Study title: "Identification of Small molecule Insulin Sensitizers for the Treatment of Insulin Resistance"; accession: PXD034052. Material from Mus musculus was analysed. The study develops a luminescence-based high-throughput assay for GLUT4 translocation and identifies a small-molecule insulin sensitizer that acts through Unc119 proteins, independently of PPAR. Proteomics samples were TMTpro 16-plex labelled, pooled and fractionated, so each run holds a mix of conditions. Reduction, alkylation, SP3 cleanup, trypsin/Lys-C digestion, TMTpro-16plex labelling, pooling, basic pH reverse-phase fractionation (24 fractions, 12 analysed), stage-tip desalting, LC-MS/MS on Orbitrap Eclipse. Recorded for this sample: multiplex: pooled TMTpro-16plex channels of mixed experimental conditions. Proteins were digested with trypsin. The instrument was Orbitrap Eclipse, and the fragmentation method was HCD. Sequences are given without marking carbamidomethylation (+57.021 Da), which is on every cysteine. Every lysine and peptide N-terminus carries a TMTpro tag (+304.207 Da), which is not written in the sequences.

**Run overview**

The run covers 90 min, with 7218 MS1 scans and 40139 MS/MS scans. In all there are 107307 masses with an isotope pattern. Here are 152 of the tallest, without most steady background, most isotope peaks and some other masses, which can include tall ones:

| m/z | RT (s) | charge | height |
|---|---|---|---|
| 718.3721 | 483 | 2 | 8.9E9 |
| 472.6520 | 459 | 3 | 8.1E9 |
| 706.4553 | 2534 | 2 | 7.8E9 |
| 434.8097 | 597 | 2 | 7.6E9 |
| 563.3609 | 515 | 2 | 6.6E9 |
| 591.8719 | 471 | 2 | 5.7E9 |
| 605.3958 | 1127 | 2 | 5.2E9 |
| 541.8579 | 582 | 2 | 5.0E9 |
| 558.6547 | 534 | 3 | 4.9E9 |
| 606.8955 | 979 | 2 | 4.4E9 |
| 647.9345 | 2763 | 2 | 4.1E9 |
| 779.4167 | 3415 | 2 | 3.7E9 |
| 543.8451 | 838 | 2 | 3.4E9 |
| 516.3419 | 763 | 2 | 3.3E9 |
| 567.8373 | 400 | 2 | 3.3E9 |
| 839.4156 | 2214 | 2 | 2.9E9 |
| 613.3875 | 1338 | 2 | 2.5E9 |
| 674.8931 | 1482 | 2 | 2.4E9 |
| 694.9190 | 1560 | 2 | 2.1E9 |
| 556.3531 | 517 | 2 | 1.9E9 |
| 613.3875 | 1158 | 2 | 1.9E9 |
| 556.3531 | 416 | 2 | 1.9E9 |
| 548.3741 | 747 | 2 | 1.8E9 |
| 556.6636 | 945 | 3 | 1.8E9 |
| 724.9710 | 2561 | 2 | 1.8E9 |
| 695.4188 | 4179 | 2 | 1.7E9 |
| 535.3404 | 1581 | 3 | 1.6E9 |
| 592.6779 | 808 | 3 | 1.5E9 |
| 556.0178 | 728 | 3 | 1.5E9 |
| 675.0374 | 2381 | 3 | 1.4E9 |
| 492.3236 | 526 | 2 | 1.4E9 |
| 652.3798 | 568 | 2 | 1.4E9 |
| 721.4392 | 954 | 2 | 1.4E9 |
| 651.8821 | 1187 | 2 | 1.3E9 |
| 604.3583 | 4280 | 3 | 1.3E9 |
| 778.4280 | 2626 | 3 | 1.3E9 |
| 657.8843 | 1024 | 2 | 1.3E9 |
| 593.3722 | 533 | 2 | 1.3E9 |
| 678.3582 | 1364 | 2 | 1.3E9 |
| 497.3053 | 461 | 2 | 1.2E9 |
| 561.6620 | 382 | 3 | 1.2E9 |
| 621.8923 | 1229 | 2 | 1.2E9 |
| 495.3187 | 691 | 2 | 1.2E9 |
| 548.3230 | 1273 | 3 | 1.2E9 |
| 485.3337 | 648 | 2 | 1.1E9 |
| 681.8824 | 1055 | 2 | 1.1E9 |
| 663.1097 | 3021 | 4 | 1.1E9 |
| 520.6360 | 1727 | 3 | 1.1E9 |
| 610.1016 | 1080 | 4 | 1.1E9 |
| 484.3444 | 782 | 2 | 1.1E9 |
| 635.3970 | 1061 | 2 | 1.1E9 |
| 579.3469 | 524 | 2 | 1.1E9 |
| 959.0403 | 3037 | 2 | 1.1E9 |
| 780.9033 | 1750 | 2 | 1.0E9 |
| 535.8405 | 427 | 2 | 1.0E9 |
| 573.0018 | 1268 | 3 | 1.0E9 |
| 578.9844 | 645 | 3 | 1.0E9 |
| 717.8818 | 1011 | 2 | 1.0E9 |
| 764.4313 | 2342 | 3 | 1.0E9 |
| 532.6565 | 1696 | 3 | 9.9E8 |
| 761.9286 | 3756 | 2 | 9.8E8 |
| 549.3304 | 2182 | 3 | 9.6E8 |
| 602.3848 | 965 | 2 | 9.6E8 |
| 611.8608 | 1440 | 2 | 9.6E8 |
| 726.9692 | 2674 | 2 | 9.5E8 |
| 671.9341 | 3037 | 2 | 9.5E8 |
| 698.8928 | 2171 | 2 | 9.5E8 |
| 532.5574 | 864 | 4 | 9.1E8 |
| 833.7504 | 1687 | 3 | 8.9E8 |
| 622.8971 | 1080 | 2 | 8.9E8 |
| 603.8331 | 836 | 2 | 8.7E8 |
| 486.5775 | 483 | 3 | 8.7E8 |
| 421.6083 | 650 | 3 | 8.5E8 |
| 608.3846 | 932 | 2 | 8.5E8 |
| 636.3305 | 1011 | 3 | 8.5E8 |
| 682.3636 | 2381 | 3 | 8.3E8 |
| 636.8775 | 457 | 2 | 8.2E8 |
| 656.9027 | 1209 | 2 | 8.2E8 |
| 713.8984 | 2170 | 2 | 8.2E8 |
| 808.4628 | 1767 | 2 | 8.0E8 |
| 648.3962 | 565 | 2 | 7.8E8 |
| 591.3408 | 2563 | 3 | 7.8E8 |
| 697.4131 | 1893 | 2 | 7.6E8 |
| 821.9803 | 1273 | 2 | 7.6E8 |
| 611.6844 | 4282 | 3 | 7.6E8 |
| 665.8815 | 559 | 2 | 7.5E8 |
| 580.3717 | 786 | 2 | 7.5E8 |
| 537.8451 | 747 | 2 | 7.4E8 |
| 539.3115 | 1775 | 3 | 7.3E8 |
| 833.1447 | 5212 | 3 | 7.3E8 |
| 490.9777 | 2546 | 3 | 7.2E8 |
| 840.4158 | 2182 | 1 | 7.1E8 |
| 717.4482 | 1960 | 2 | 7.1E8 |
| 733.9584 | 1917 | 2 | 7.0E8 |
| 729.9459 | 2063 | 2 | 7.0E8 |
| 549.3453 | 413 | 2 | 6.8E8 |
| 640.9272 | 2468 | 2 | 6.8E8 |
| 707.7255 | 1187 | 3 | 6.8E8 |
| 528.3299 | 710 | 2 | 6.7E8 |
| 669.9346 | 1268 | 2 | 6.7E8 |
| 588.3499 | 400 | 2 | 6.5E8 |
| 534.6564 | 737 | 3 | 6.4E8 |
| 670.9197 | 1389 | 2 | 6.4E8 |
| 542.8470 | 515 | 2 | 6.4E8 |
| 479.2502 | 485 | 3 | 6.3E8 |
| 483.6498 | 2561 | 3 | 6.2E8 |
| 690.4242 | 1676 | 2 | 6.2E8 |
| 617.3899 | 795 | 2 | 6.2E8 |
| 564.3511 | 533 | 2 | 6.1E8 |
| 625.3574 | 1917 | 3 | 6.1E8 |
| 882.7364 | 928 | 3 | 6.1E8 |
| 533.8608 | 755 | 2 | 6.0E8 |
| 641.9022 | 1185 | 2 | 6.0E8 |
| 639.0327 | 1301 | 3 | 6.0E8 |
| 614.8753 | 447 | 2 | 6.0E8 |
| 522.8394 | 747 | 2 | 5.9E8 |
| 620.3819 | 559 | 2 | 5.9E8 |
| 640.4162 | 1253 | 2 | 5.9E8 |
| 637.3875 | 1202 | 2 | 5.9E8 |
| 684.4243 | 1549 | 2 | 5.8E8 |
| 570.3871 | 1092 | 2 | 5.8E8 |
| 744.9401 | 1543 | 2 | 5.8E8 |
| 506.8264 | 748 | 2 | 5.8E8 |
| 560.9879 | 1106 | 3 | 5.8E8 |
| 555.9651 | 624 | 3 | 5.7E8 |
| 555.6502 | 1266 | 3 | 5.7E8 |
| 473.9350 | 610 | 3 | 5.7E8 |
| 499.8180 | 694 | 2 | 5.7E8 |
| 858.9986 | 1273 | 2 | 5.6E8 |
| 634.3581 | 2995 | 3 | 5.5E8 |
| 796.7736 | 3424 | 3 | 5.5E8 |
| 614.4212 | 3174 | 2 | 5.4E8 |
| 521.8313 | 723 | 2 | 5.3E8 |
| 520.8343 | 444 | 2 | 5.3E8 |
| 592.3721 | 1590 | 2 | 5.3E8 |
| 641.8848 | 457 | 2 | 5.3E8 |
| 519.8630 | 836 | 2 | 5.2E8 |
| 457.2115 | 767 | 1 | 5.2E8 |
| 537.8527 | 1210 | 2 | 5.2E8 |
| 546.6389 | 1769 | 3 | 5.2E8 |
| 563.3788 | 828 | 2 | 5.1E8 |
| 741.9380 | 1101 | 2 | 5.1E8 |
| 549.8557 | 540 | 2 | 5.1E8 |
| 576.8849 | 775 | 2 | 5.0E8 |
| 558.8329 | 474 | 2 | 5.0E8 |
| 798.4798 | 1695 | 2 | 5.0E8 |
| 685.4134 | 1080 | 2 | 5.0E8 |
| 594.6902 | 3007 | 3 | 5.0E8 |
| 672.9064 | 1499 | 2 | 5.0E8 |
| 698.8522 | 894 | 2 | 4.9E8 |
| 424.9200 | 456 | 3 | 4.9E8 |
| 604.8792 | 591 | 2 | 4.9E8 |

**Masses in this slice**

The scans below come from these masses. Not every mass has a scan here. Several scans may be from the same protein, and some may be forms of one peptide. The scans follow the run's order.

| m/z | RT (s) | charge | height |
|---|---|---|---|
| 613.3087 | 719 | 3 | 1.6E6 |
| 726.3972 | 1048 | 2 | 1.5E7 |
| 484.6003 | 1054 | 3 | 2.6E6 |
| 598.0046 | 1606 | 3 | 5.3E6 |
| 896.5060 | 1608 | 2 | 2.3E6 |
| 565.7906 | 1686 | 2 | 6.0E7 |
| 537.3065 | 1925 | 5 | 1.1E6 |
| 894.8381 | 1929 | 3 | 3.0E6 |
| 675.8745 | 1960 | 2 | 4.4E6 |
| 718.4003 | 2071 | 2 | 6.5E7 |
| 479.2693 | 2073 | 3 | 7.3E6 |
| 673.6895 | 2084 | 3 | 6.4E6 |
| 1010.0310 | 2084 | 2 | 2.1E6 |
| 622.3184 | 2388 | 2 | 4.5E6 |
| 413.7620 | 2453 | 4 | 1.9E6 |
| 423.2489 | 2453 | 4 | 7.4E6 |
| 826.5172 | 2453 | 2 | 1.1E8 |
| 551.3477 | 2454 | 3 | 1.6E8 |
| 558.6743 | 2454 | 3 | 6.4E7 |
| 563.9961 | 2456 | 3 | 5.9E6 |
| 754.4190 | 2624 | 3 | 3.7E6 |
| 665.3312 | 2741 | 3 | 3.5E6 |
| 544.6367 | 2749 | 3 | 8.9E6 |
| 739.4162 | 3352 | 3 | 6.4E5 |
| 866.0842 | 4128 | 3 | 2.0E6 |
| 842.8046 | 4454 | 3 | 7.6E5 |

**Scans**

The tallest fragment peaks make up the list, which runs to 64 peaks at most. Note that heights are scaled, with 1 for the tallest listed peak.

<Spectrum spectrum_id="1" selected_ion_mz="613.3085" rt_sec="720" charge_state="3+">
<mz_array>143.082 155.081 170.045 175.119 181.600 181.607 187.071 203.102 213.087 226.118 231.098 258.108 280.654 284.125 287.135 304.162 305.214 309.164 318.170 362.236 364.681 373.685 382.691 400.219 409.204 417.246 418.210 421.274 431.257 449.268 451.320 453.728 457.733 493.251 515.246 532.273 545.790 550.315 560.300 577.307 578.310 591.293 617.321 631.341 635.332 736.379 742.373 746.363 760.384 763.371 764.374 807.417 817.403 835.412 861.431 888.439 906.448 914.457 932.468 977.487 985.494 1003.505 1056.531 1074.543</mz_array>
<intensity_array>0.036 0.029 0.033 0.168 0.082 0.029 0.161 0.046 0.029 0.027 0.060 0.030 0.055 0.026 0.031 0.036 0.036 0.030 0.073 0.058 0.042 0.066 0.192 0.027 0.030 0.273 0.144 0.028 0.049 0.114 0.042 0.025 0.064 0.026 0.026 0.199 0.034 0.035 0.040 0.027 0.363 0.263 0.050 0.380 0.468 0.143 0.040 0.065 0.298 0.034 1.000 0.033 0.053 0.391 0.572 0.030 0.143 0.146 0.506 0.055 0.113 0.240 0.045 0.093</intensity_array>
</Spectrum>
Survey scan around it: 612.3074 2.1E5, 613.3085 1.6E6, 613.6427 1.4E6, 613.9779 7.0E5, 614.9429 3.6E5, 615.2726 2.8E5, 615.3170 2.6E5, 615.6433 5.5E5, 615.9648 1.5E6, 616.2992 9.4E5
Rank 1: GSEGEAAATEVDLER
Estimated confidence: very strong
From: STE20-like serine/threonine-protein kinase (Slk, O54988)
What each peak is:
| m/z | ion |
|---|---|
| 175.119 | y1 |
| 304.162 | y2 |
| 417.246 | y3 |
| 532.273 | y4 |
| 631.341 | y5 |
| 760.384 | y6 |
| 861.431 | y7 |
| 932.468 | y8 |
| 1003.505 | y9 |
| 1074.543 | y10 |
| 362.236 | b1 |
| 449.268 | b2 |
| 578.310 | b3 |
| 635.332 | b4 |
| 764.374 | b5 |
| 835.412 | b6 |
| 906.448 | b7 |
| 977.487 | b8 |
| 287.135 | y2-NH3 |
| 400.219 | y3-NH3 |
| 515.246 | y4-NH3 |
| 742.373 | y6-H2O |
| 914.457 | y8-H2O |
| 457.733 | y8-H2O++ |
| 985.494 | y9-H2O |
| 493.251 | y9-H2O++ |
| 1056.531 | y10-H2O |
| 431.257 | b2-H2O |
| 560.300 | b3-H2O |
| 617.321 | b4-H2O |
| 746.363 | b5-H2O |
| 817.403 | b6-H2O |
| 888.439 | b7-H2O |
| 421.274 | a2 |
| 550.315 | a3 |
| 736.379 | a5 |
| 807.417 | a6 |
| 143.082 | int(AA) |
| 187.071 | int(EG) |
| 203.102 | int(TE-CO) |
| 213.087 | int(TE-H2O) |
| 231.098 | int(TE) |
| 258.108 | int(GEA) |
| 305.214 | whole tag |

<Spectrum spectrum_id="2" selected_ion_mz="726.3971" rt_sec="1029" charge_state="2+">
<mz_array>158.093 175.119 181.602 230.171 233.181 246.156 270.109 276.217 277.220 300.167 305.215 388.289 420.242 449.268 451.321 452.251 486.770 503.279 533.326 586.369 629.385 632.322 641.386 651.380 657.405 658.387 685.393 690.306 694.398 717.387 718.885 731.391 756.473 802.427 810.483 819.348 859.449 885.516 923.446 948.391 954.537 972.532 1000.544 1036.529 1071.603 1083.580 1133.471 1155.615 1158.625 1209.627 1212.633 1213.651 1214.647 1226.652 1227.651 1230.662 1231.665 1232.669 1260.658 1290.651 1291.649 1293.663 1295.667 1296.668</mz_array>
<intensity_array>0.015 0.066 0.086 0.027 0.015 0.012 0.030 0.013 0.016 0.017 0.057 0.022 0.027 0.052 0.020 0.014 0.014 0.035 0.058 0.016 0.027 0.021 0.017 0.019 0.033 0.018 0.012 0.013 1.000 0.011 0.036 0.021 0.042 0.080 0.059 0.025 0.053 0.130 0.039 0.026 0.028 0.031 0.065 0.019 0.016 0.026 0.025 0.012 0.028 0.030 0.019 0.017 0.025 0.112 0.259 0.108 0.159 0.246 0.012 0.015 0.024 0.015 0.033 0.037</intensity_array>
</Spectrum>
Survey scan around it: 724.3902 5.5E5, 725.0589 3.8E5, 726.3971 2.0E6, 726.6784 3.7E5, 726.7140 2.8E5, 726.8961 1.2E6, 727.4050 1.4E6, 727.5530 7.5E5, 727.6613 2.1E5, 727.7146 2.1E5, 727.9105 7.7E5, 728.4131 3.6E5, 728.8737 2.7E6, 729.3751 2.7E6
Rank 1: M[Oxidation]DEVAGIVAAR
Estimated confidence: strong
From: Cytosolic acyl coenzyme A thioester hydrolase (Acot7, Q91V12)
What each peak is:
| m/z | ion |
|---|---|
| 175.119 | y1 |
| 246.156 | y2 |
| 586.369 | y6 |
| 657.405 | y7 |
| 756.473 | y8 |
| 885.516 | y9 |
| 1000.544 | y10 |
| 452.251 | b1 |
| 923.446 | b6 |
| 1036.529 | b7 |
| 158.093 | y1-NH3 |
| 300.167 | y3-NH3 |
| 503.279 | b2-CH4SO |
| 632.322 | b3-CH4SO |
| 731.391 | b4-CH4SO |
| 802.427 | b5-CH4SO |
| 859.449 | b6-CH4SO |
| 972.532 | b7-CH4SO |
| 1071.603 | b8-CH4SO |
| 694.398 | precursor-CH4SO++ |
| 717.387 | precursor-H2O++ |
| 305.215 | whole tag |

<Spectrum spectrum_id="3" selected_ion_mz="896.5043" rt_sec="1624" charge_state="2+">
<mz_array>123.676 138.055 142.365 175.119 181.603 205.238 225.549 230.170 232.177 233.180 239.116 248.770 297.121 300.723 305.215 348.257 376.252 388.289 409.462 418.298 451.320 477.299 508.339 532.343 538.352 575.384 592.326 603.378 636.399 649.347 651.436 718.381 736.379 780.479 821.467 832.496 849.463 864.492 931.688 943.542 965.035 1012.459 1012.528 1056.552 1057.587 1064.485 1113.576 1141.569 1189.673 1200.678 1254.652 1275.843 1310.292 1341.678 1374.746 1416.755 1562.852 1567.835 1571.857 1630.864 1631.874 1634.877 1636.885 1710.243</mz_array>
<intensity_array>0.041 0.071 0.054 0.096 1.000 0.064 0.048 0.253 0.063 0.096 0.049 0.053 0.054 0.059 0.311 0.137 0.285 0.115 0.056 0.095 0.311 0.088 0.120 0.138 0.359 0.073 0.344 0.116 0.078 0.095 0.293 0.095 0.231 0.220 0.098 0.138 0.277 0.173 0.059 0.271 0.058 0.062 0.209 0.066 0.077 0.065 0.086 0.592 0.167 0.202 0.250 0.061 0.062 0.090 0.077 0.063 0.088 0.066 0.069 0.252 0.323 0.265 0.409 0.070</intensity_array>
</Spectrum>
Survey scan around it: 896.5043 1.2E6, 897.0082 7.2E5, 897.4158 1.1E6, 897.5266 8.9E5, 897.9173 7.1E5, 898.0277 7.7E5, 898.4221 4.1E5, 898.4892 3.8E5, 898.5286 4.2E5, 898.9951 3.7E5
Rank 1: ATDGSLYEISK
Estimated confidence: very strong
From: Pseudouridylate synthase PUS7L (Pus7l, Q8CE46)
What each peak is:
| m/z | ion |
|---|---|
| 451.320 | y1 |
| 538.352 | y2 |
| 651.436 | y3 |
| 780.479 | y4 |
| 943.542 | y5 |
| 1200.678 | y8 |
| 1416.755 | y10 |
| 376.252 | b1 |
| 477.299 | b2 |
| 592.326 | b3 |
| 649.347 | b4 |
| 736.379 | b5 |
| 849.463 | b6 |
| 1012.528 | b7 |
| 1141.569 | b8 |
| 1254.652 | b9 |
| 1341.678 | b10 |
| 348.257 | a1 |
| 821.467 | a6 |
| 1113.576 | a8 |
| 305.215 | whole tag |

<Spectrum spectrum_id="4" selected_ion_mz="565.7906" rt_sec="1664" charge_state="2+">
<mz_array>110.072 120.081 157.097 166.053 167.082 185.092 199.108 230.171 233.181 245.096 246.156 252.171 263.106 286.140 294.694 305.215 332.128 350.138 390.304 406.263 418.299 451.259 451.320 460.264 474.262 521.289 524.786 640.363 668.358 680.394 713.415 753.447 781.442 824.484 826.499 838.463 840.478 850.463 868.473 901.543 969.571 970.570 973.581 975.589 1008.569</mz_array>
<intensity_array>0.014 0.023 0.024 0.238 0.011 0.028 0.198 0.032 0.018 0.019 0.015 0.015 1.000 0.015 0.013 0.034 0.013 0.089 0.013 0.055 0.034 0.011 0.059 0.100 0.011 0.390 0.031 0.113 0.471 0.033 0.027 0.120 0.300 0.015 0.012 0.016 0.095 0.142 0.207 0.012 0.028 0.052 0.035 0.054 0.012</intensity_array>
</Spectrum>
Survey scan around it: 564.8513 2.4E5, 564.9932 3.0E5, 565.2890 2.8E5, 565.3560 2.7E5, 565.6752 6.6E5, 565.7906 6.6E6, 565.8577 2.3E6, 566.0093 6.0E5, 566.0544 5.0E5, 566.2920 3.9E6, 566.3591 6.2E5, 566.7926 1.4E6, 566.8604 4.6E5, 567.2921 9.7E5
Rank 1: TDFLSPM[Oxidation]
Estimated confidence: very strong
From: Cytosolic acyl coenzyme A thioester hydrolase (Acot7, Q91V12)
What each peak is:
| m/z | ion |
|---|---|
| 166.053 | y1 |
| 263.106 | y2 |
| 350.138 | y3 |
| 406.263 | b1 |
| 521.289 | b2 |
| 668.358 | b3 |
| 781.442 | b4 |
| 868.473 | b5 |
| 199.108 | y2-CH4SO |
| 245.096 | y2-H2O |
| 286.140 | y3-CH4SO |
| 332.128 | y3-H2O |
| 850.463 | b5-H2O |
| 640.363 | a3 |
| 753.447 | a4 |
| 840.478 | a5 |
| 157.097 | int(SP-CO) |
| 167.082 | int(SP-H2O) |
| 185.092 | int(SP) |
| 120.081 | immonium F |
| 305.215 | whole tag |

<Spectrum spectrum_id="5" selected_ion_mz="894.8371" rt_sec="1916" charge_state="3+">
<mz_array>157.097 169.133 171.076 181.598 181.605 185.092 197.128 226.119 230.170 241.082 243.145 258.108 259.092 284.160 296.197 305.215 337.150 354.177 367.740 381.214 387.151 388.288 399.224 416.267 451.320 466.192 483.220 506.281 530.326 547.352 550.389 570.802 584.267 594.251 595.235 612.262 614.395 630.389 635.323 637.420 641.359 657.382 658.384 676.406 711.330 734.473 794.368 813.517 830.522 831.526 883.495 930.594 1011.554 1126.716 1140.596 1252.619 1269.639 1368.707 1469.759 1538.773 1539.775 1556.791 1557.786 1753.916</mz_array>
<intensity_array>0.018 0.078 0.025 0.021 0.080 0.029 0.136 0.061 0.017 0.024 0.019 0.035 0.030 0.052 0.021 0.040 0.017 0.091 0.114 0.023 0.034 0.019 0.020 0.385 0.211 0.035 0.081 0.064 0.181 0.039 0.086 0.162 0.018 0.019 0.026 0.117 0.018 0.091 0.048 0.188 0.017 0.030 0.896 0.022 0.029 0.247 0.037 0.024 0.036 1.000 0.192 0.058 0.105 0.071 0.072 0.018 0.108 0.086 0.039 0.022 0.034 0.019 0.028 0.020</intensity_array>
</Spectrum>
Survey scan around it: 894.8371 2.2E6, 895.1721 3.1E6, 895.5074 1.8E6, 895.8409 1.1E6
Rank 1: PQQPQQEEVTSPVVPPSVK
Estimated confidence: very strong
From: Nuclear receptor-binding protein (Nrbp1, Q99J45)
What each peak is:
| m/z | ion |
|---|---|
| 451.320 | y1 |
| 550.389 | y2 |
| 637.420 | y3 |
| 734.473 | y4 |
| 367.740 | y4++ |
| 831.526 | y5 |
| 416.267 | y5++ |
| 930.594 | y6 |
| 1126.716 | y8 |
| 530.326 | b2 |
| 658.384 | b3 |
| 883.495 | b5 |
| 1011.554 | b6 |
| 1140.596 | b7 |
| 1269.639 | b8 |
| 1368.707 | b9 |
| 1469.759 | b10 |
| 1556.791 | b11 |
| 813.517 | y5-H2O |
| 641.359 | b3-NH3 |
| 1252.619 | b8-NH3 |
| 1538.773 | b11-H2O |
| 630.389 | a3 |
| 157.097 | int(SP-CO) |
| 169.133 | int(PV-CO) |
| 185.092 | int(SP) |
| 197.128 | int(PV) |
| 226.119 | int(QP) |
| 241.082 | int(EE-H2O) |
| 258.108 | int(QE) |
| 259.092 | int(EE) |
| 284.160 | int(SPV) |
| 296.197 | int(PVV) |
| 354.177 | int(QQP) |
| 381.214 | int(VPPS) |
| 387.151 | int(QEE) |
| 483.220 | int(PQQE) |
| 612.262 | int(PQQEE) |
| 711.330 | int(PQQEEV) |
| 305.215 | whole tag |
| 1539.775 | b11-H2O isotope |
| 1557.786 | b11 isotope |

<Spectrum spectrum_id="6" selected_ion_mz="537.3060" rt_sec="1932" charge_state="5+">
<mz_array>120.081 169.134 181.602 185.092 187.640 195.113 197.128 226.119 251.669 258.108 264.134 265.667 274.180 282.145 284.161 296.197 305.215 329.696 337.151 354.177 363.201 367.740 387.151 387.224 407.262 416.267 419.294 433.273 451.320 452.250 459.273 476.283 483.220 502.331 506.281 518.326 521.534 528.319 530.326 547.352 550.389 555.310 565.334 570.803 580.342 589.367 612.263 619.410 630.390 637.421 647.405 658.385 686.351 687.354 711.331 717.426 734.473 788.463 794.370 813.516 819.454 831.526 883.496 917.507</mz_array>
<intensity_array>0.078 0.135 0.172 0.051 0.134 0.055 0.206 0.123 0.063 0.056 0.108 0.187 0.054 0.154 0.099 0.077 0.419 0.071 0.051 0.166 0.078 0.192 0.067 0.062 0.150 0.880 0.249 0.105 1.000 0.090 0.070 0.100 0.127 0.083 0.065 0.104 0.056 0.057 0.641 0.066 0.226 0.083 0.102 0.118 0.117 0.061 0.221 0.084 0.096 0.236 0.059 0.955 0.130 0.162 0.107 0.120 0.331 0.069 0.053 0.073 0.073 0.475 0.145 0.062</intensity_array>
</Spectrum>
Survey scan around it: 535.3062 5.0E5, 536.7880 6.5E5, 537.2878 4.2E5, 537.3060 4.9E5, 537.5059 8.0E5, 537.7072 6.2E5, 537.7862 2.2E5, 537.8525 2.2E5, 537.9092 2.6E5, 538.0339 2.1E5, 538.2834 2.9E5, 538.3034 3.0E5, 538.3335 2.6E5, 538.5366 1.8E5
The same neutral mass as scan 5, in a different charge state and at about the same time. Shared peaks include that scan's b5, y1, y2, y3, y4, y4++, y5 and y5++.
Rank 1: PQQPQQEEVTSPVVPPSVK
Estimated confidence: strong
From: Nuclear receptor-binding protein (Nrbp1, Q99J45)
What each peak is:
| m/z | ion |
|---|---|
| 451.320 | y1 |
| 550.389 | y2 |
| 637.421 | y3 |
| 734.473 | y4 |
| 367.740 | y4++ |
| 831.526 | y5 |
| 416.267 | y5++ |
| 530.326 | b2 |
| 658.385 | b3 |
| 883.496 | b5 |
| 619.410 | y3-H2O |
| 813.516 | y5-H2O |
| 407.262 | y5-H2O++ |
| 502.331 | a2 |
| 630.390 | a3 |
| 169.134 | int(PV-CO) |
| 185.092 | int(SP) |
| 195.113 | int(PP) |
| 197.128 | int(PV) |
| 226.119 | int(QP) |
| 258.108 | int(QE) |
| 264.134 | int(PPS-H2O) |
| 282.145 | int(PPS) |
| 284.161 | int(SPV) |
| 296.197 | int(PVV) |
| 354.177 | int(QQP) |
| 387.151 | int(QEE) |
| 483.220 | int(PQQE) |
| 612.263 | int(PQQEE) |
| 711.331 | int(PQQEEV) |
| 305.215 | whole tag |

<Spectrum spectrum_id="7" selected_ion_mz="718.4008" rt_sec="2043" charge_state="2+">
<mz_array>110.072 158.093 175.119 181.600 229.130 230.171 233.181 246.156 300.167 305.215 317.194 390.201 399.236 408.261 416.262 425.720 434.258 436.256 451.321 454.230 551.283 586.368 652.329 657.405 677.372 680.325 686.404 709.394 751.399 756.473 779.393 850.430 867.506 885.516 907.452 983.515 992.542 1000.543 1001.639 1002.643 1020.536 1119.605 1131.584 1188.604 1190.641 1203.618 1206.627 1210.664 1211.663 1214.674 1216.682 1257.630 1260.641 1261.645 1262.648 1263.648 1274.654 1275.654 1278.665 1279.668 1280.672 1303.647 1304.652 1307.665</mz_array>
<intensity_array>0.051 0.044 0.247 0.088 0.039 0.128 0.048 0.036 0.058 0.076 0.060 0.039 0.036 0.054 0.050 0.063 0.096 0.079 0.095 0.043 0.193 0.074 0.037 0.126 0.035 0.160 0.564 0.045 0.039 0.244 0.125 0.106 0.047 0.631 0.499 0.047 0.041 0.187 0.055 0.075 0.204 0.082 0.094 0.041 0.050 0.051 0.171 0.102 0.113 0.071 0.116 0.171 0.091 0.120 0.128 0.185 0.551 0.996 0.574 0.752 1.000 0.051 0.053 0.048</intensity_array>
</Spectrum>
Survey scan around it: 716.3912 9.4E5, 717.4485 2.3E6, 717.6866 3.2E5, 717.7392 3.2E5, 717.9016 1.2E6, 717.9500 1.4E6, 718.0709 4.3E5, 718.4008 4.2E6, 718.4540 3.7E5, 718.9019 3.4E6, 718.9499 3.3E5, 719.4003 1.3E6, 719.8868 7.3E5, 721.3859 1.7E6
Compared with scan 2, the neutral mass is about 15.99 Da lighter. The peaks in common include that scan's y1, y2, y6, y7, y8, y9 and y10. Moved by the same mass: that scan's b1 to 436.256, b6 to 907.452, b7 to 1020.536.
Rank 1: MDEVAGIVAAR
Estimated confidence: very strong
From: Cytosolic acyl coenzyme A thioester hydrolase (Acot7, Q91V12)
What each peak is:
| m/z | ion |
|---|---|
| 175.119 | y1 |
| 246.156 | y2 |
| 317.194 | y3 |
| 416.262 | y4 |
| 586.368 | y6 |
| 657.405 | y7 |
| 756.473 | y8 |
| 885.516 | y9 |
| 1000.543 | y10 |
| 436.256 | b1 |
| 551.283 | b2 |
| 680.325 | b3 |
| 779.393 | b4 |
| 850.430 | b5 |
| 907.452 | b6 |
| 1020.536 | b7 |
| 1119.605 | b8 |
| 1190.641 | b9 |
| 158.093 | y1-NH3 |
| 229.130 | y2-NH3 |
| 300.167 | y3-NH3 |
| 399.236 | y4-NH3 |
| 867.506 | y9-H2O |
| 434.258 | y9-H2O++ |
| 983.515 | y10-NH3 |
| 408.261 | a1 |
| 652.329 | a3 |
| 751.399 | a4 |
| 992.542 | a7 |
| 709.394 | precursor-H2O++ |
| 305.215 | whole tag |

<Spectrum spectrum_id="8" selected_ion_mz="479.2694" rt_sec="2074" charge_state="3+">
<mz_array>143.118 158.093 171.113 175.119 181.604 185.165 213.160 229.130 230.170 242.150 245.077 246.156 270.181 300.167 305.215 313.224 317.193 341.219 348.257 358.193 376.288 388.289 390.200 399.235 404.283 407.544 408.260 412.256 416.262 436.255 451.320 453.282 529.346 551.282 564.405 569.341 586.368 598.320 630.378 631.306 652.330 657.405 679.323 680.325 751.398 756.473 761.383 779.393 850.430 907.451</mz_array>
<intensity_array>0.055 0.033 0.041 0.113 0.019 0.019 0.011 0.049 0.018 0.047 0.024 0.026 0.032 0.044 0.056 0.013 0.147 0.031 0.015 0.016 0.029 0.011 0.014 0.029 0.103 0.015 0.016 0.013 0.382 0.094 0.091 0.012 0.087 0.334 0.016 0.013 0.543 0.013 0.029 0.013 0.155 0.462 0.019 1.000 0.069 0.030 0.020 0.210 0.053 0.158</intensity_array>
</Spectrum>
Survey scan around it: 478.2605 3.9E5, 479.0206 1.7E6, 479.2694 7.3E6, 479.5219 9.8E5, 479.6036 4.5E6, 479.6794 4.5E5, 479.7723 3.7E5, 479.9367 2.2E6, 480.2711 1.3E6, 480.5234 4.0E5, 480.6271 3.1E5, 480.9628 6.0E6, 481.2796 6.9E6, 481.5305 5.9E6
The same neutral mass as scan 7, at another charge. The peaks in common include scan 7's b6, y1, y2, y3, y4, y6, y7 and y8.
Rank 1: MDEVAGIVAAR
Estimated confidence: very strong
From: Cytosolic acyl coenzyme A thioester hydrolase (Acot7, Q91V12)
What each peak is:
| m/z | ion |
|---|---|
| 175.119 | y1 |
| 246.156 | y2 |
| 317.193 | y3 |
| 416.262 | y4 |
| 529.346 | y5 |
| 586.368 | y6 |
| 657.405 | y7 |
| 756.473 | y8 |
| 436.255 | b1 |
| 551.282 | b2 |
| 680.325 | b3 |
| 779.393 | b4 |
| 850.430 | b5 |
| 907.451 | b6 |
| 158.093 | y1-NH3 |
| 229.130 | y2-NH3 |
| 300.167 | y3-NH3 |
| 399.235 | y4-NH3 |
| 569.341 | y6-NH3 |
| 761.383 | b4-H2O |
| 408.260 | a1 |
| 652.330 | a3 |
| 751.398 | a4 |
| 143.118 | int(VA-CO) |
| 171.113 | int(VA) |
| 185.165 | int(IV-CO) |
| 213.160 | int(IV) |
| 242.150 | int(AGI) |
| 245.077 | int(DE) |
| 270.181 | int(GIV) |
| 341.219 | int(VAGI) |
| 305.215 | whole tag |

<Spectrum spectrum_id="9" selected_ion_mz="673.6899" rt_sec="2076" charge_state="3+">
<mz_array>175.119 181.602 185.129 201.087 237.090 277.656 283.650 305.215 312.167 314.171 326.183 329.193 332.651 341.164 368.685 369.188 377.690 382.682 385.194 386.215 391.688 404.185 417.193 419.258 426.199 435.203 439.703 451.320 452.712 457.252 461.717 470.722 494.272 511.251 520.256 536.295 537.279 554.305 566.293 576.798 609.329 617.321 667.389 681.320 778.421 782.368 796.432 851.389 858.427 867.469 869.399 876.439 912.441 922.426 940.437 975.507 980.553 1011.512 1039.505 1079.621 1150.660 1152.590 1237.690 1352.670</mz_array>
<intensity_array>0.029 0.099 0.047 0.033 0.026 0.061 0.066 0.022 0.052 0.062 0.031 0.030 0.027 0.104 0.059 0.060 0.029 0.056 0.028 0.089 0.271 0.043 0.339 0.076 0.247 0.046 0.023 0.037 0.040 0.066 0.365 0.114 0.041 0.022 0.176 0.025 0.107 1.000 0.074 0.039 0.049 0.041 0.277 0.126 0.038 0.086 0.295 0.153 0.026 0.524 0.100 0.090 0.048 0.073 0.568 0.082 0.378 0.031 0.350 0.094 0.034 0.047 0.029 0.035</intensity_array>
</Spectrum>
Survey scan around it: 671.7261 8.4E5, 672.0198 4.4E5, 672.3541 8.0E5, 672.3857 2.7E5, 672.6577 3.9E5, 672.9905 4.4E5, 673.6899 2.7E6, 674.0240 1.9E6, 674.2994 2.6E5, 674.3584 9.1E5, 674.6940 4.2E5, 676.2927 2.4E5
Rank 1: NM[Oxidation]DTSAVLAEIPAGPGR
Estimated confidence: very strong
From: Nuclear receptor-binding protein (Nrbp1, Q99J45)
What each peak is:
| m/z | ion |
|---|---|
| 175.119 | y1 |
| 329.193 | y3 |
| 386.215 | y4 |
| 457.252 | y5 |
| 554.305 | y6 |
| 277.656 | y6++ |
| 667.389 | y7 |
| 796.432 | y8 |
| 867.469 | y9 |
| 980.553 | y10 |
| 1079.621 | y11 |
| 1150.660 | y12 |
| 1237.690 | y13 |
| 419.258 | b1 |
| 566.293 | b2 |
| 681.320 | b3 |
| 782.368 | b4 |
| 869.399 | b5 |
| 940.437 | b6 |
| 1039.505 | b7 |
| 1152.590 | b8 |
| 1352.670 | b10 |
| 312.167 | y3-NH3 |
| 369.188 | y4-NH3 |
| 537.279 | y6-NH3 |
| 778.421 | y8-H2O |
| 617.321 | b3-CH4SO |
| 851.389 | b5-H2O |
| 876.439 | b6-CH4SO |
| 922.426 | b6-H2O |
| 975.507 | b7-CH4SO |
| 912.441 | a6 |
| 1011.512 | a7 |
| 185.129 | int(LA) |
| 201.087 | int(AE) |
| 314.171 | int(LAE) |
| 305.215 | whole tag |

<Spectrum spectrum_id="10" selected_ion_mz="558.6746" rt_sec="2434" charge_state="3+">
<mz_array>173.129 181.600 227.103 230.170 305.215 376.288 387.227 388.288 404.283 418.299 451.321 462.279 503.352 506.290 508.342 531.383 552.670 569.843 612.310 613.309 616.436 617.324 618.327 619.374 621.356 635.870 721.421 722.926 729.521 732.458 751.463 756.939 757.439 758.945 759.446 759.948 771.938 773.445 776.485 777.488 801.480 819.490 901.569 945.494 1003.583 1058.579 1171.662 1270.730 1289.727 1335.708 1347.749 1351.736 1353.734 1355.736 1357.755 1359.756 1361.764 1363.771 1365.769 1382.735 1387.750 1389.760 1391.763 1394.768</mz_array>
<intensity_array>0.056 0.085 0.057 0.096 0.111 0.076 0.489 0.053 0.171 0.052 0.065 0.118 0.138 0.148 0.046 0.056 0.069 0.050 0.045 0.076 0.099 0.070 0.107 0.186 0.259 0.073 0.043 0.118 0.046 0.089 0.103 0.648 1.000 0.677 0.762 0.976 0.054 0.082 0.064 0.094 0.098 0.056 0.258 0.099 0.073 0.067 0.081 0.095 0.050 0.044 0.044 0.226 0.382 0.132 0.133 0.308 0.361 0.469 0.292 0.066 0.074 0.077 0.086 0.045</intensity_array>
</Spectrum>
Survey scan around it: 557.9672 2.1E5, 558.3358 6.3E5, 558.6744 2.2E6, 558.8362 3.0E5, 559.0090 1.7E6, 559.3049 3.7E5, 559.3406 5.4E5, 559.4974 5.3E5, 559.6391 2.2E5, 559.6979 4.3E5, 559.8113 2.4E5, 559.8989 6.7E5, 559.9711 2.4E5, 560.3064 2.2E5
Rank 1: unidentified

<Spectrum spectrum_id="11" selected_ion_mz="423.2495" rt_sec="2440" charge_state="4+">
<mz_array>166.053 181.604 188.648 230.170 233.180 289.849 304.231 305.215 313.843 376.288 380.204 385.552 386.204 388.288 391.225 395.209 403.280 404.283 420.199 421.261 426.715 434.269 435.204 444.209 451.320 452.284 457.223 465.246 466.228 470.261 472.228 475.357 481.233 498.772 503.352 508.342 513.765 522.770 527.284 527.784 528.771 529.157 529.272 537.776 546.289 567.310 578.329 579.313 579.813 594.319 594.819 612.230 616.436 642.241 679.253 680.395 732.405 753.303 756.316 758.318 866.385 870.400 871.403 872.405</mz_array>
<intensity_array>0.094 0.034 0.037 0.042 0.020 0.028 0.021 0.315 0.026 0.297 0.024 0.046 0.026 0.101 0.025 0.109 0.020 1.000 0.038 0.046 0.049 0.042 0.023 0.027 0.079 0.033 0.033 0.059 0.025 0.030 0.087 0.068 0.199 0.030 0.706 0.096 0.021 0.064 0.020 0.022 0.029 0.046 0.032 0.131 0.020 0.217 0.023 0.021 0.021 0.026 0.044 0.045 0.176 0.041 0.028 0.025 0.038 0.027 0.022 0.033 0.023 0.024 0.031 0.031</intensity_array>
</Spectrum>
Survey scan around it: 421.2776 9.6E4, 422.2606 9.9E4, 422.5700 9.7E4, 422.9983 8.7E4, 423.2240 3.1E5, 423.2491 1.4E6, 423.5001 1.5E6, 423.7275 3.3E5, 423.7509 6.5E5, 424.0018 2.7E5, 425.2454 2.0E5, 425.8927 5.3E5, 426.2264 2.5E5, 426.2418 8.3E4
Rank 1: VVLIGDSGVGK, carrying a calcium ion in place of two protons (+37.947 Da) at an undetermined site
Estimated confidence: strong
From: Ras-related protein Rab-11B (Rab11b, P46638) (or a close relative)
What each peak is:
| m/z | ion |
|---|---|
| 451.320 | y1 |
| 508.342 | y2 |
| 481.233 | y7++ |
| 537.776 | y8++ |
| 594.319 | y9++ |
| 404.283 | b1 |
| 503.352 | b2 |
| 616.436 | b3 |
| 444.209 | y6-NH3++ |
| 472.228 | y7-H2O++ |
| 528.771 | y8-H2O++ |
| 376.288 | a1 |
| 475.357 | a2 |
| 305.215 | whole tag |
| 529.272 | y8-H2O++ isotope |

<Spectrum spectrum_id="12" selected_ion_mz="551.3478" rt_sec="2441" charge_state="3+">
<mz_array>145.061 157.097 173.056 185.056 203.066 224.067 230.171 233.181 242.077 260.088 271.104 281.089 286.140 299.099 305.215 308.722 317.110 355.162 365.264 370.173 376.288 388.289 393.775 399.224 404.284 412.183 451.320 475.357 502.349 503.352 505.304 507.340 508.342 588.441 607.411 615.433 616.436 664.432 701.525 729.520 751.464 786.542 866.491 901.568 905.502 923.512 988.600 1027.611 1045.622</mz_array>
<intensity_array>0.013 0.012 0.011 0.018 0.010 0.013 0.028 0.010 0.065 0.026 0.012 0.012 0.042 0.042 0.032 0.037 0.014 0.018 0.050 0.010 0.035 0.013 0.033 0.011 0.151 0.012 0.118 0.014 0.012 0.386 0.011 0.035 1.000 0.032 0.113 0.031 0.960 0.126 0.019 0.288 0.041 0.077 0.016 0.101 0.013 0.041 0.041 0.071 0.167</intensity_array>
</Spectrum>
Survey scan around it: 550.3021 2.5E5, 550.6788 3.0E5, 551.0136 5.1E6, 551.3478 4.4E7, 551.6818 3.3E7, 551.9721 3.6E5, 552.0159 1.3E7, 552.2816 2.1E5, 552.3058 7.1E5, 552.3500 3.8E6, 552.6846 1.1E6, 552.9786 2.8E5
Compared with scan 11, this peptide measures about 37.95 Da lighter. The peaks in common include that scan's b1, b2, b3, y1 and y2.
Rank 1: VVLIGDSGVGK
Estimated confidence: very strong
From: Ras-related protein Rab-11B (Rab11b, P46638) (or a close relative)
What each peak is:
| m/z | ion |
|---|---|
| 451.320 | y1 |
| 508.342 | y2 |
| 607.411 | y3 |
| 664.432 | y4 |
| 751.464 | y5 |
| 866.491 | y6 |
| 923.512 | y7 |
| 404.284 | b1 |
| 503.352 | b2 |
| 616.436 | b3 |
| 729.520 | b4 |
| 786.542 | b5 |
| 901.568 | b6 |
| 988.600 | b7 |
| 1045.622 | b8 |
| 905.502 | y7-H2O |
| 1027.611 | b8-H2O |
| 376.288 | a1 |
| 475.357 | a2 |
| 588.441 | a3 |
| 701.525 | a4 |
| 145.061 | int(SG) |
| 157.097 | int(GV) |
| 173.056 | int(GD) |
| 185.056 | int(DS-H2O) |
| 203.066 | int(DS) |
| 242.077 | int(GDS-H2O) |
| 260.088 | int(GDS) |
| 286.140 | int(IGD) |
| 317.110 | int(GDSG) |
| 399.224 | int(LIGD) |
| 305.215 | whole tag |

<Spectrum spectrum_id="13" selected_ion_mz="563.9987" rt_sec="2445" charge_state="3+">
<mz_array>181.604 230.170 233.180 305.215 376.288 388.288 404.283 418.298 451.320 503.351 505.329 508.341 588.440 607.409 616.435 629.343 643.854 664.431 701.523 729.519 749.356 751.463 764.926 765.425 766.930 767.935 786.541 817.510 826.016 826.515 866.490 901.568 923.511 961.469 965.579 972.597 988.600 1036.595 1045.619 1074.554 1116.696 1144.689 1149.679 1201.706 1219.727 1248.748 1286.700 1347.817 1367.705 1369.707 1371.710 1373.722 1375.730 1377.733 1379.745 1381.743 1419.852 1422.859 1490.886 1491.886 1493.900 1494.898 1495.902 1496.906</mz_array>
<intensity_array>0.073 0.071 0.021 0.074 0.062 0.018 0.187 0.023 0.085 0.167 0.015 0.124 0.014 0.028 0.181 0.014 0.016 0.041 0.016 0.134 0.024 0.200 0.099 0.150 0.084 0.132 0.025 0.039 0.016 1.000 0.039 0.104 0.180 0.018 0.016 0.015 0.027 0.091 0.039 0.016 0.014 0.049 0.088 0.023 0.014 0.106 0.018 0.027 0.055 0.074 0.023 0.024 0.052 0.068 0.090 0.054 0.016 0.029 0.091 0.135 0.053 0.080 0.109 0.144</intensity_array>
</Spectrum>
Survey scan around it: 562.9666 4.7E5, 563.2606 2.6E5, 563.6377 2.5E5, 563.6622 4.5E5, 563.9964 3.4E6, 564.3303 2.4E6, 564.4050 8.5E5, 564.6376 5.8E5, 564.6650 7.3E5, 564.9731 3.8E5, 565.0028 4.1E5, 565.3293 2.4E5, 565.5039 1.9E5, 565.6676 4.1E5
Relative to scan 12, the neutral mass is about 37.95 Da heavier. The peaks in common include that scan's b3, b4, b5, y1, y2, y3, y4 and y5. Moved by the same mass: that scan's y7 to 961.469.
Rank 1: VVLIGDSGVGK + a potassium ion in place of a proton (+37.956 Da) (site open)
Estimated confidence: strong
From: Ras-related protein Rab-11B (Rab11b, P46638) (or a close relative)
What each peak is:
| m/z | ion |
|---|---|
| 451.320 | y1 |
| 508.341 | y2 |
| 607.409 | y3 |
| 664.431 | y4 |
| 751.463 | y5 |
| 961.469 | y7 |
| 1074.554 | y8 |
| 1286.700 | y10 |
| 643.854 | y10++ |
| 404.283 | b1 |
| 503.351 | b2 |
| 616.435 | b3 |
| 729.519 | b4 |
| 786.541 | b5 |
| 376.288 | a1 |
| 588.440 | a3 |
| 701.523 | a4 |
| 305.215 | whole tag |

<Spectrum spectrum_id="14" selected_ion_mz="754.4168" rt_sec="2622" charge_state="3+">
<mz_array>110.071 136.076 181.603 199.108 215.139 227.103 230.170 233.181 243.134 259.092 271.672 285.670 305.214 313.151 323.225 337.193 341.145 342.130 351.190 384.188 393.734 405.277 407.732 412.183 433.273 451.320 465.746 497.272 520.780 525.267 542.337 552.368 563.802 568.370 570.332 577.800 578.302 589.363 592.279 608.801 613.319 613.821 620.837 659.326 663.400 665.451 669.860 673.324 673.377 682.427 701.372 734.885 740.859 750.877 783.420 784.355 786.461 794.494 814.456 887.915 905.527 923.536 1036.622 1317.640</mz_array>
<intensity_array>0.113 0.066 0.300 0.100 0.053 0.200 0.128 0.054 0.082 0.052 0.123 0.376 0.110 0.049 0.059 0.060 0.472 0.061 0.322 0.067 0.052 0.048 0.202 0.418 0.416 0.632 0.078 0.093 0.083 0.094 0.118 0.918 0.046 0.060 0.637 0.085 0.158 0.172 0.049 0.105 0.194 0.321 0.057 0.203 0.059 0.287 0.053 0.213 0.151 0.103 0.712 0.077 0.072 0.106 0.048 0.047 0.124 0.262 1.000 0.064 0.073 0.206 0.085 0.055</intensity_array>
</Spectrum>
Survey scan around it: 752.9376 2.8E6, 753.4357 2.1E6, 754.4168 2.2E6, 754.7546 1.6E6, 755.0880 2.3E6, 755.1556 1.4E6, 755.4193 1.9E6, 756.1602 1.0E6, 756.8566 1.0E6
Rank 1: QHMIPENALEEITK
Estimated confidence: strong
From: Nuclear receptor-binding protein (Nrbp1, Q99J45)
What each peak is:
| m/z | ion |
|---|---|
| 451.320 | y1 |
| 552.368 | y2 |
| 665.451 | y3 |
| 794.494 | y4 |
| 923.536 | y5 |
| 1036.622 | y6 |
| 433.273 | b1 |
| 570.332 | b2 |
| 285.670 | b2++ |
| 701.372 | b3 |
| 351.190 | b3++ |
| 814.456 | b4 |
| 407.732 | b4++ |
| 520.780 | b6++ |
| 577.800 | b7++ |
| 613.319 | b8++ |
| 669.860 | b9++ |
| 905.527 | y5-H2O |
| 405.277 | a1 |
| 542.337 | a2 |
| 673.377 | a3 |
| 786.461 | a4 |
| 199.108 | int(PE-CO) |
| 215.139 | int(IT) |
| 227.103 | int(PE) |
| 243.134 | int(LE) |
| 259.092 | int(EE) |
| 341.145 | int(PEN) |
| 412.183 | int(PENA) |
| 525.267 | int(PENAL) |
| 110.071 | immonium H |
| 305.214 | whole tag |

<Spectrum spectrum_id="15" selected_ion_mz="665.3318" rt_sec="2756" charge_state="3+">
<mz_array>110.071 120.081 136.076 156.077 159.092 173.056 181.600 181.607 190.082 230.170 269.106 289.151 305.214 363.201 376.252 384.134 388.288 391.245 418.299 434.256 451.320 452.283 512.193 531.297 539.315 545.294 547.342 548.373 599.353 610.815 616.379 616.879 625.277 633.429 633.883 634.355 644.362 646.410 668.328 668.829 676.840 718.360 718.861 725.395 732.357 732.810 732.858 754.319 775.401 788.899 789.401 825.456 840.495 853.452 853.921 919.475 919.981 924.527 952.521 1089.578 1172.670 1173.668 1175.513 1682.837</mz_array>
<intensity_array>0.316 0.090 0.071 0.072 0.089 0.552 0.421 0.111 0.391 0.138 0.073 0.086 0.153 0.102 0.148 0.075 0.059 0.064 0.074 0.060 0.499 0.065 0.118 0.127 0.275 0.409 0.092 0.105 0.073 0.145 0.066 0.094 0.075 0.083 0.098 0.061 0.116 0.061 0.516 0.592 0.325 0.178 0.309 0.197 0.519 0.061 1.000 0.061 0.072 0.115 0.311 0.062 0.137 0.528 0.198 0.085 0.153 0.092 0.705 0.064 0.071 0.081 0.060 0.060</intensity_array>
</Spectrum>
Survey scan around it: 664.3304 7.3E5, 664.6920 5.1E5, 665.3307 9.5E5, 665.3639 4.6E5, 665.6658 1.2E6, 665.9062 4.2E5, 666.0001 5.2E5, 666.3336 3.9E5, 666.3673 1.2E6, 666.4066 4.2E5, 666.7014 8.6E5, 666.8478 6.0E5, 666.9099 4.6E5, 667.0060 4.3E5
Rank 1: AYWQVHMDQLEVGN
Estimated confidence: very strong
From: Cathepsin D (Ctsd, P18242)
What each peak is:
| m/z | ion |
|---|---|
| 190.082 | y2 |
| 289.151 | y3 |
| 376.252 | b1 |
| 539.315 | b2 |
| 725.395 | b3 |
| 853.452 | b4 |
| 952.521 | b5 |
| 1089.578 | b6 |
| 545.294 | b6++ |
| 610.815 | b7++ |
| 668.328 | b8++ |
| 732.357 | b9++ |
| 788.899 | b10++ |
| 173.056 | y2-NH3 |
| 825.456 | a4 |
| 924.527 | a5 |
| 269.106 | int(HM) |
| 384.134 | int(HMD) |
| 512.193 | int(HMDQ) |
| 110.071 | immonium H |
| 136.076 | immonium Y |
| 159.092 | immonium W |
| 305.214 | whole tag |
| 668.829 | b8++ isotope |

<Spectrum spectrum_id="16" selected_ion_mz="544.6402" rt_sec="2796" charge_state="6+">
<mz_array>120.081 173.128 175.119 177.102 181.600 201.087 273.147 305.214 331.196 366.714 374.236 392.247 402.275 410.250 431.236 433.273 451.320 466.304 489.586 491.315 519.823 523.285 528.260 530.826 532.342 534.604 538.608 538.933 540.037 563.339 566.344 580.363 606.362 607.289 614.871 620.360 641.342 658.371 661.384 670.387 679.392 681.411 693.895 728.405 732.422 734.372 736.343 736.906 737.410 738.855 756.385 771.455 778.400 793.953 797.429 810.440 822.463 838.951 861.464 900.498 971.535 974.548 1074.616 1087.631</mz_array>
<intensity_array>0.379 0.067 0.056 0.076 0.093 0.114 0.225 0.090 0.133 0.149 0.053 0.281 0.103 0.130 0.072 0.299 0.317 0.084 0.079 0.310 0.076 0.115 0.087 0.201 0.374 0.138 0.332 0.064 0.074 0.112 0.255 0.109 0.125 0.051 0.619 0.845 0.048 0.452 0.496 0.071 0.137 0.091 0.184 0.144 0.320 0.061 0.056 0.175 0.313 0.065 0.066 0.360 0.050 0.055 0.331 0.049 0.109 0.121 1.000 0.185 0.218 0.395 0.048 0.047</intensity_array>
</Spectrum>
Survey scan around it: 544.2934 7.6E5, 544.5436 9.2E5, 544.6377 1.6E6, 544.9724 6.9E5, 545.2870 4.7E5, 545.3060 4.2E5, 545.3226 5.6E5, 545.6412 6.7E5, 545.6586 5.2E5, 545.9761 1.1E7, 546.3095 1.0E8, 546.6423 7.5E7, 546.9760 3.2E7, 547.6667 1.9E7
Rank 1: VLRPPGGGSNFSLGFDEPAEQPVRK
Estimated confidence: strong
From: Jupiter microtubule associated homolog 1 (Jpt1, P97825)
What each peak is:
| m/z | ion |
|---|---|
| 451.320 | y1 |
| 402.275 | y4++ |
| 466.304 | y5++ |
| 530.826 | y6++ |
| 566.344 | y7++ |
| 614.871 | y8++ |
| 410.250 | y8+++ |
| 679.392 | y9++ |
| 736.906 | y10++ |
| 810.440 | y11++ |
| 838.951 | y12++ |
| 491.315 | b7++ |
| 519.823 | b8++ |
| 563.339 | b9++ |
| 620.360 | b10++ |
| 693.895 | b11++ |
| 737.410 | b12++ |
| 793.953 | b13++ |
| 822.463 | b14++ |
| 606.362 | y8-NH3++ |
| 670.387 | y9-H2O++ |
| 728.405 | b12-H2O++ |
| 120.081 | immonium F |
| 305.214 | whole tag |

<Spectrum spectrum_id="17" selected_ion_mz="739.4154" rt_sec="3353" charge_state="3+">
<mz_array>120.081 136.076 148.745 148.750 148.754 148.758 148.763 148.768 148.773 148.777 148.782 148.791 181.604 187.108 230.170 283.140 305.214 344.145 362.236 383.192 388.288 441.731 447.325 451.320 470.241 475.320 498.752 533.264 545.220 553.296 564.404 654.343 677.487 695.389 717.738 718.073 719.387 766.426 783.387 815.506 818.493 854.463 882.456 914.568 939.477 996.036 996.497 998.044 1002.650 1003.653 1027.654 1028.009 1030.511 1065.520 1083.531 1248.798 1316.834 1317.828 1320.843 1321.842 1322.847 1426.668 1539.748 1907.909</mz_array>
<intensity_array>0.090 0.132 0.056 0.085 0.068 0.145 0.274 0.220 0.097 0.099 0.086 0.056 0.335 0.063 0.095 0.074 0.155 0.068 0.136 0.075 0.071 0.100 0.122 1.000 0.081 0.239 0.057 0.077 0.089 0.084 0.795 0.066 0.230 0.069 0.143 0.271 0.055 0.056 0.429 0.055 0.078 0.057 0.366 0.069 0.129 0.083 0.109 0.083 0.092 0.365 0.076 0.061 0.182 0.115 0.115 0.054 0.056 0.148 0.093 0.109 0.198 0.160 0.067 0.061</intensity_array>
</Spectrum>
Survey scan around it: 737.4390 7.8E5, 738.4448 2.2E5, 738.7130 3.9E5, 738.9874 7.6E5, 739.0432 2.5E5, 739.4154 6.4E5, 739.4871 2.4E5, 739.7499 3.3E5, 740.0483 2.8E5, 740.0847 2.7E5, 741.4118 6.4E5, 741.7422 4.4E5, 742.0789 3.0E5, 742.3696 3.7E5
Rank 1: TM[Oxidation]TEVGGSVEDLILK
Estimated confidence: very strong
From: Cathepsin D (Ctsd, P18242)
What each peak is:
| m/z | ion |
|---|---|
| 451.320 | y1 |
| 564.404 | y2 |
| 677.487 | y3 |
| 553.296 | b2 |
| 654.343 | b3 |
| 783.387 | b4 |
| 882.456 | b5 |
| 939.477 | b6 |
| 996.497 | b7 |
| 1083.531 | b8 |
| 1426.668 | b11 |
| 1539.748 | b12 |
| 719.387 | b4-CH4SO |
| 1065.520 | b8-H2O |
| 854.463 | a5 |
| 344.145 | int(VED) |
| 305.214 | whole tag |

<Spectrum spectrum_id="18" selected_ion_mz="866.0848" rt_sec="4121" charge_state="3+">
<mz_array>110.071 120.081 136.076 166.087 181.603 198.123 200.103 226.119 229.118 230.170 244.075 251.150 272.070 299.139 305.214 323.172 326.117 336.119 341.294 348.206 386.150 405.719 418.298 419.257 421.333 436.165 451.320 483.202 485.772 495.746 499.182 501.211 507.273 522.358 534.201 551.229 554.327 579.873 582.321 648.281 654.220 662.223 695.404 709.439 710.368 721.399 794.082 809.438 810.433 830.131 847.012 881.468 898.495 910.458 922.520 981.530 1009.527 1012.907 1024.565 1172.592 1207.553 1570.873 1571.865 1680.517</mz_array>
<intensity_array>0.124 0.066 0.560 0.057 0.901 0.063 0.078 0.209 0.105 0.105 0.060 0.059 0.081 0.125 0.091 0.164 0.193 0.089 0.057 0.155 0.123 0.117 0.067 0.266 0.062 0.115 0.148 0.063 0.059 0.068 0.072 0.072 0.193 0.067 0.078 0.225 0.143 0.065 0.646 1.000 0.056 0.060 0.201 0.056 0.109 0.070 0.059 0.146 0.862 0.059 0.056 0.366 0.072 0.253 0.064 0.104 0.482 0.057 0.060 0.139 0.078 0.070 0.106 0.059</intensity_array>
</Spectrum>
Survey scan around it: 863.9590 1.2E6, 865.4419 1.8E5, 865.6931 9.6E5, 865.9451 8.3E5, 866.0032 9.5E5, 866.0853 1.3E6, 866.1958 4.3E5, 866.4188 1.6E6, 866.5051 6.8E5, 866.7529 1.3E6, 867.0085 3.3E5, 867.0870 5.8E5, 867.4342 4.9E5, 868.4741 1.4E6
Rank 1: NYLDAQYYGDIGIGTPPQCF
Estimated confidence: very strong
From: Cathepsin D (Ctsd, P18242)
What each peak is:
| m/z | ion |
|---|---|
| 166.087 | y1 |
| 326.117 | y2 |
| 551.229 | y4 |
| 648.281 | y5 |
| 419.257 | b1 |
| 582.321 | b2 |
| 695.404 | b3 |
| 810.433 | b4 |
| 881.468 | b5 |
| 1009.527 | b6 |
| 1172.592 | b7 |
| 436.165 | y3-H2O |
| 534.201 | y4-NH3 |
| 554.327 | a2 |
| 981.530 | a6 |
| 198.123 | int(PQ-CO) |
| 200.103 | int(AQ) |
| 226.119 | int(PQ) |
| 229.118 | int(LD) |
| 323.172 | int(PPQ) |
| 336.119 | int(YGD) |
| 386.150 | int(PQC) |
| 483.202 | int(PPQC) |
| 499.182 | int(YYGD) |
| 120.081 | immonium F |
| 136.076 | immonium Y |
| 305.214 | whole tag |

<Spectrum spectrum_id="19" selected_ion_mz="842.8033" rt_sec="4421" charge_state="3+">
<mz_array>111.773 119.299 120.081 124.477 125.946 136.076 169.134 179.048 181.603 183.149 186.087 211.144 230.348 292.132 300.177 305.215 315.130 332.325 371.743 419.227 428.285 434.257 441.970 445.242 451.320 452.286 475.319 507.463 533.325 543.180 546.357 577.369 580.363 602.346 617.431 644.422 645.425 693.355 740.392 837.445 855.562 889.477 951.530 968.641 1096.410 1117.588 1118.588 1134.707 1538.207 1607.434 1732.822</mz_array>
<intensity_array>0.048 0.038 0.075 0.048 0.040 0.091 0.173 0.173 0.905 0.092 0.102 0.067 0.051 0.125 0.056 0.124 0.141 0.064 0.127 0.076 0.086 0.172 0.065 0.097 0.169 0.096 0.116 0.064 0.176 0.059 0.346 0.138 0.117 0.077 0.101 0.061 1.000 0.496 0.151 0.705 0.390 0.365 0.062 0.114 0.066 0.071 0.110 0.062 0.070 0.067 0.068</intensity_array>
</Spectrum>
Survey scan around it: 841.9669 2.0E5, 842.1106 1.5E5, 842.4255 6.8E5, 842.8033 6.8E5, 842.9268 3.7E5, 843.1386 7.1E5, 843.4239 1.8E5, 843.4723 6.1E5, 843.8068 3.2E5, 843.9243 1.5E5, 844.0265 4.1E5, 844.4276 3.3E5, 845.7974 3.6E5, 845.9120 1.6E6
Rank 1: IGAVPLIQGEYMIPCEK
Estimated confidence: very strong
From: Cathepsin D (Ctsd, P18242)
What each peak is:
| m/z | ion |
|---|---|
| 451.320 | y1 |
| 580.363 | y2 |
| 740.392 | y3 |
| 837.445 | y4 |
| 419.227 | y4++ |
| 475.319 | b2 |
| 546.357 | b3 |
| 645.425 | b4 |
| 855.562 | b6 |
| 968.641 | b7 |
| 617.431 | a4 |
| 315.130 | int(QGE) |
| 452.286 | int(PLIQ) |
| 136.076 | immonium Y |
| 305.215 | whole tag |

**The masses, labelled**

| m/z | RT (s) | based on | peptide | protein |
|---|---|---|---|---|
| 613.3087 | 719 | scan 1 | GSEGEAAATEVDLER | Slk |
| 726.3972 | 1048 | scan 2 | M[Oxidation]DEVAGIVAAR | Acot7 |
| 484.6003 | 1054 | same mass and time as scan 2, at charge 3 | M[Oxidation]DEVAGIVAAR | Acot7 |
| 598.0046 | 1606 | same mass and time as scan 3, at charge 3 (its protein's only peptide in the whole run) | ATDGSLYEISK | Pus7l (rests on one peptide) |
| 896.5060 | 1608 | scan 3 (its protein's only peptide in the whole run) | ATDGSLYEISK | Pus7l (rests on one peptide) |
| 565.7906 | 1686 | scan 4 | TDFLSPM[Oxidation] | Acot7 |
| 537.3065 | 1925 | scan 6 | PQQPQQEEVTSPVVPPSVK | Nrbp1 |
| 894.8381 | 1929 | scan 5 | PQQPQQEEVTSPVVPPSVK | Nrbp1 |
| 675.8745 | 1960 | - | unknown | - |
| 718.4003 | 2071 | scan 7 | MDEVAGIVAAR | Acot7 |
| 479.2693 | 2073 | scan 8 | MDEVAGIVAAR | Acot7 |
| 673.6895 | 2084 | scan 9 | NM[Oxidation]DTSAVLAEIPAGPGR | Nrbp1 |
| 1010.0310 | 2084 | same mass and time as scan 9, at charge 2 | NM[Oxidation]DTSAVLAEIPAGPGR | Nrbp1 |
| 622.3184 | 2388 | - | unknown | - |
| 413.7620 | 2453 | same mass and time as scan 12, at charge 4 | VVLIGDSGVGK | Rab11b (or a close relative) |
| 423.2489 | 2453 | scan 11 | VVLIGDSGVGK with a calcium ion in place of two protons (+37.947 Da); the site is not settled | Rab11b (or a close relative) |
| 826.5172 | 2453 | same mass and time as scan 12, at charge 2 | VVLIGDSGVGK | Rab11b (or a close relative) |
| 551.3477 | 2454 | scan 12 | VVLIGDSGVGK | Rab11b (or a close relative) |
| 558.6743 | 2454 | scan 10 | unknown | - |
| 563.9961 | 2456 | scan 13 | VVLIGDSGVGK with a potassium ion in place of a proton (+37.956 Da); the site is not settled | Rab11b (or a close relative) |
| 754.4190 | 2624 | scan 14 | QHMIPENALEEITK | Nrbp1 |
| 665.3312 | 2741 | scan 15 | AYWQVHMDQLEVGN | Ctsd |
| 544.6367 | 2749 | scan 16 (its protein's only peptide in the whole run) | VLRPPGGGSNFSLGFDEPAEQPVRK | Jpt1 (rests on one peptide) |
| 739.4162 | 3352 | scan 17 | TM[Oxidation]TEVGGSVEDLILK | Ctsd |
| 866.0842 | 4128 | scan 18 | NYLDAQYYGDIGIGTPPQCF | Ctsd |
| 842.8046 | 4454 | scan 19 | IGAVPLIQGEYMIPCEK | Ctsd |

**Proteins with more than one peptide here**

- Scans 2, 4, 7 and 8: 2 peptides of Cytosolic acyl coenzyme A thioester hydrolase (Acot7, Q91V12). These scans cover residues 111-117 and 255-265 of its 381 residues.
- Scans 5, 6, 9 and 14: 3 peptides of Nuclear receptor-binding protein (Nrbp1, Q99J45). These scans cover residues 345-375 and 412-430 of its 535 residues.
- Scans 15, 17, 18 and 19: 4 peptides of Cathepsin D (Ctsd, P18242). These scans cover residues 35-49, 73-92, 266-279 and 313-329 of its 410 residues.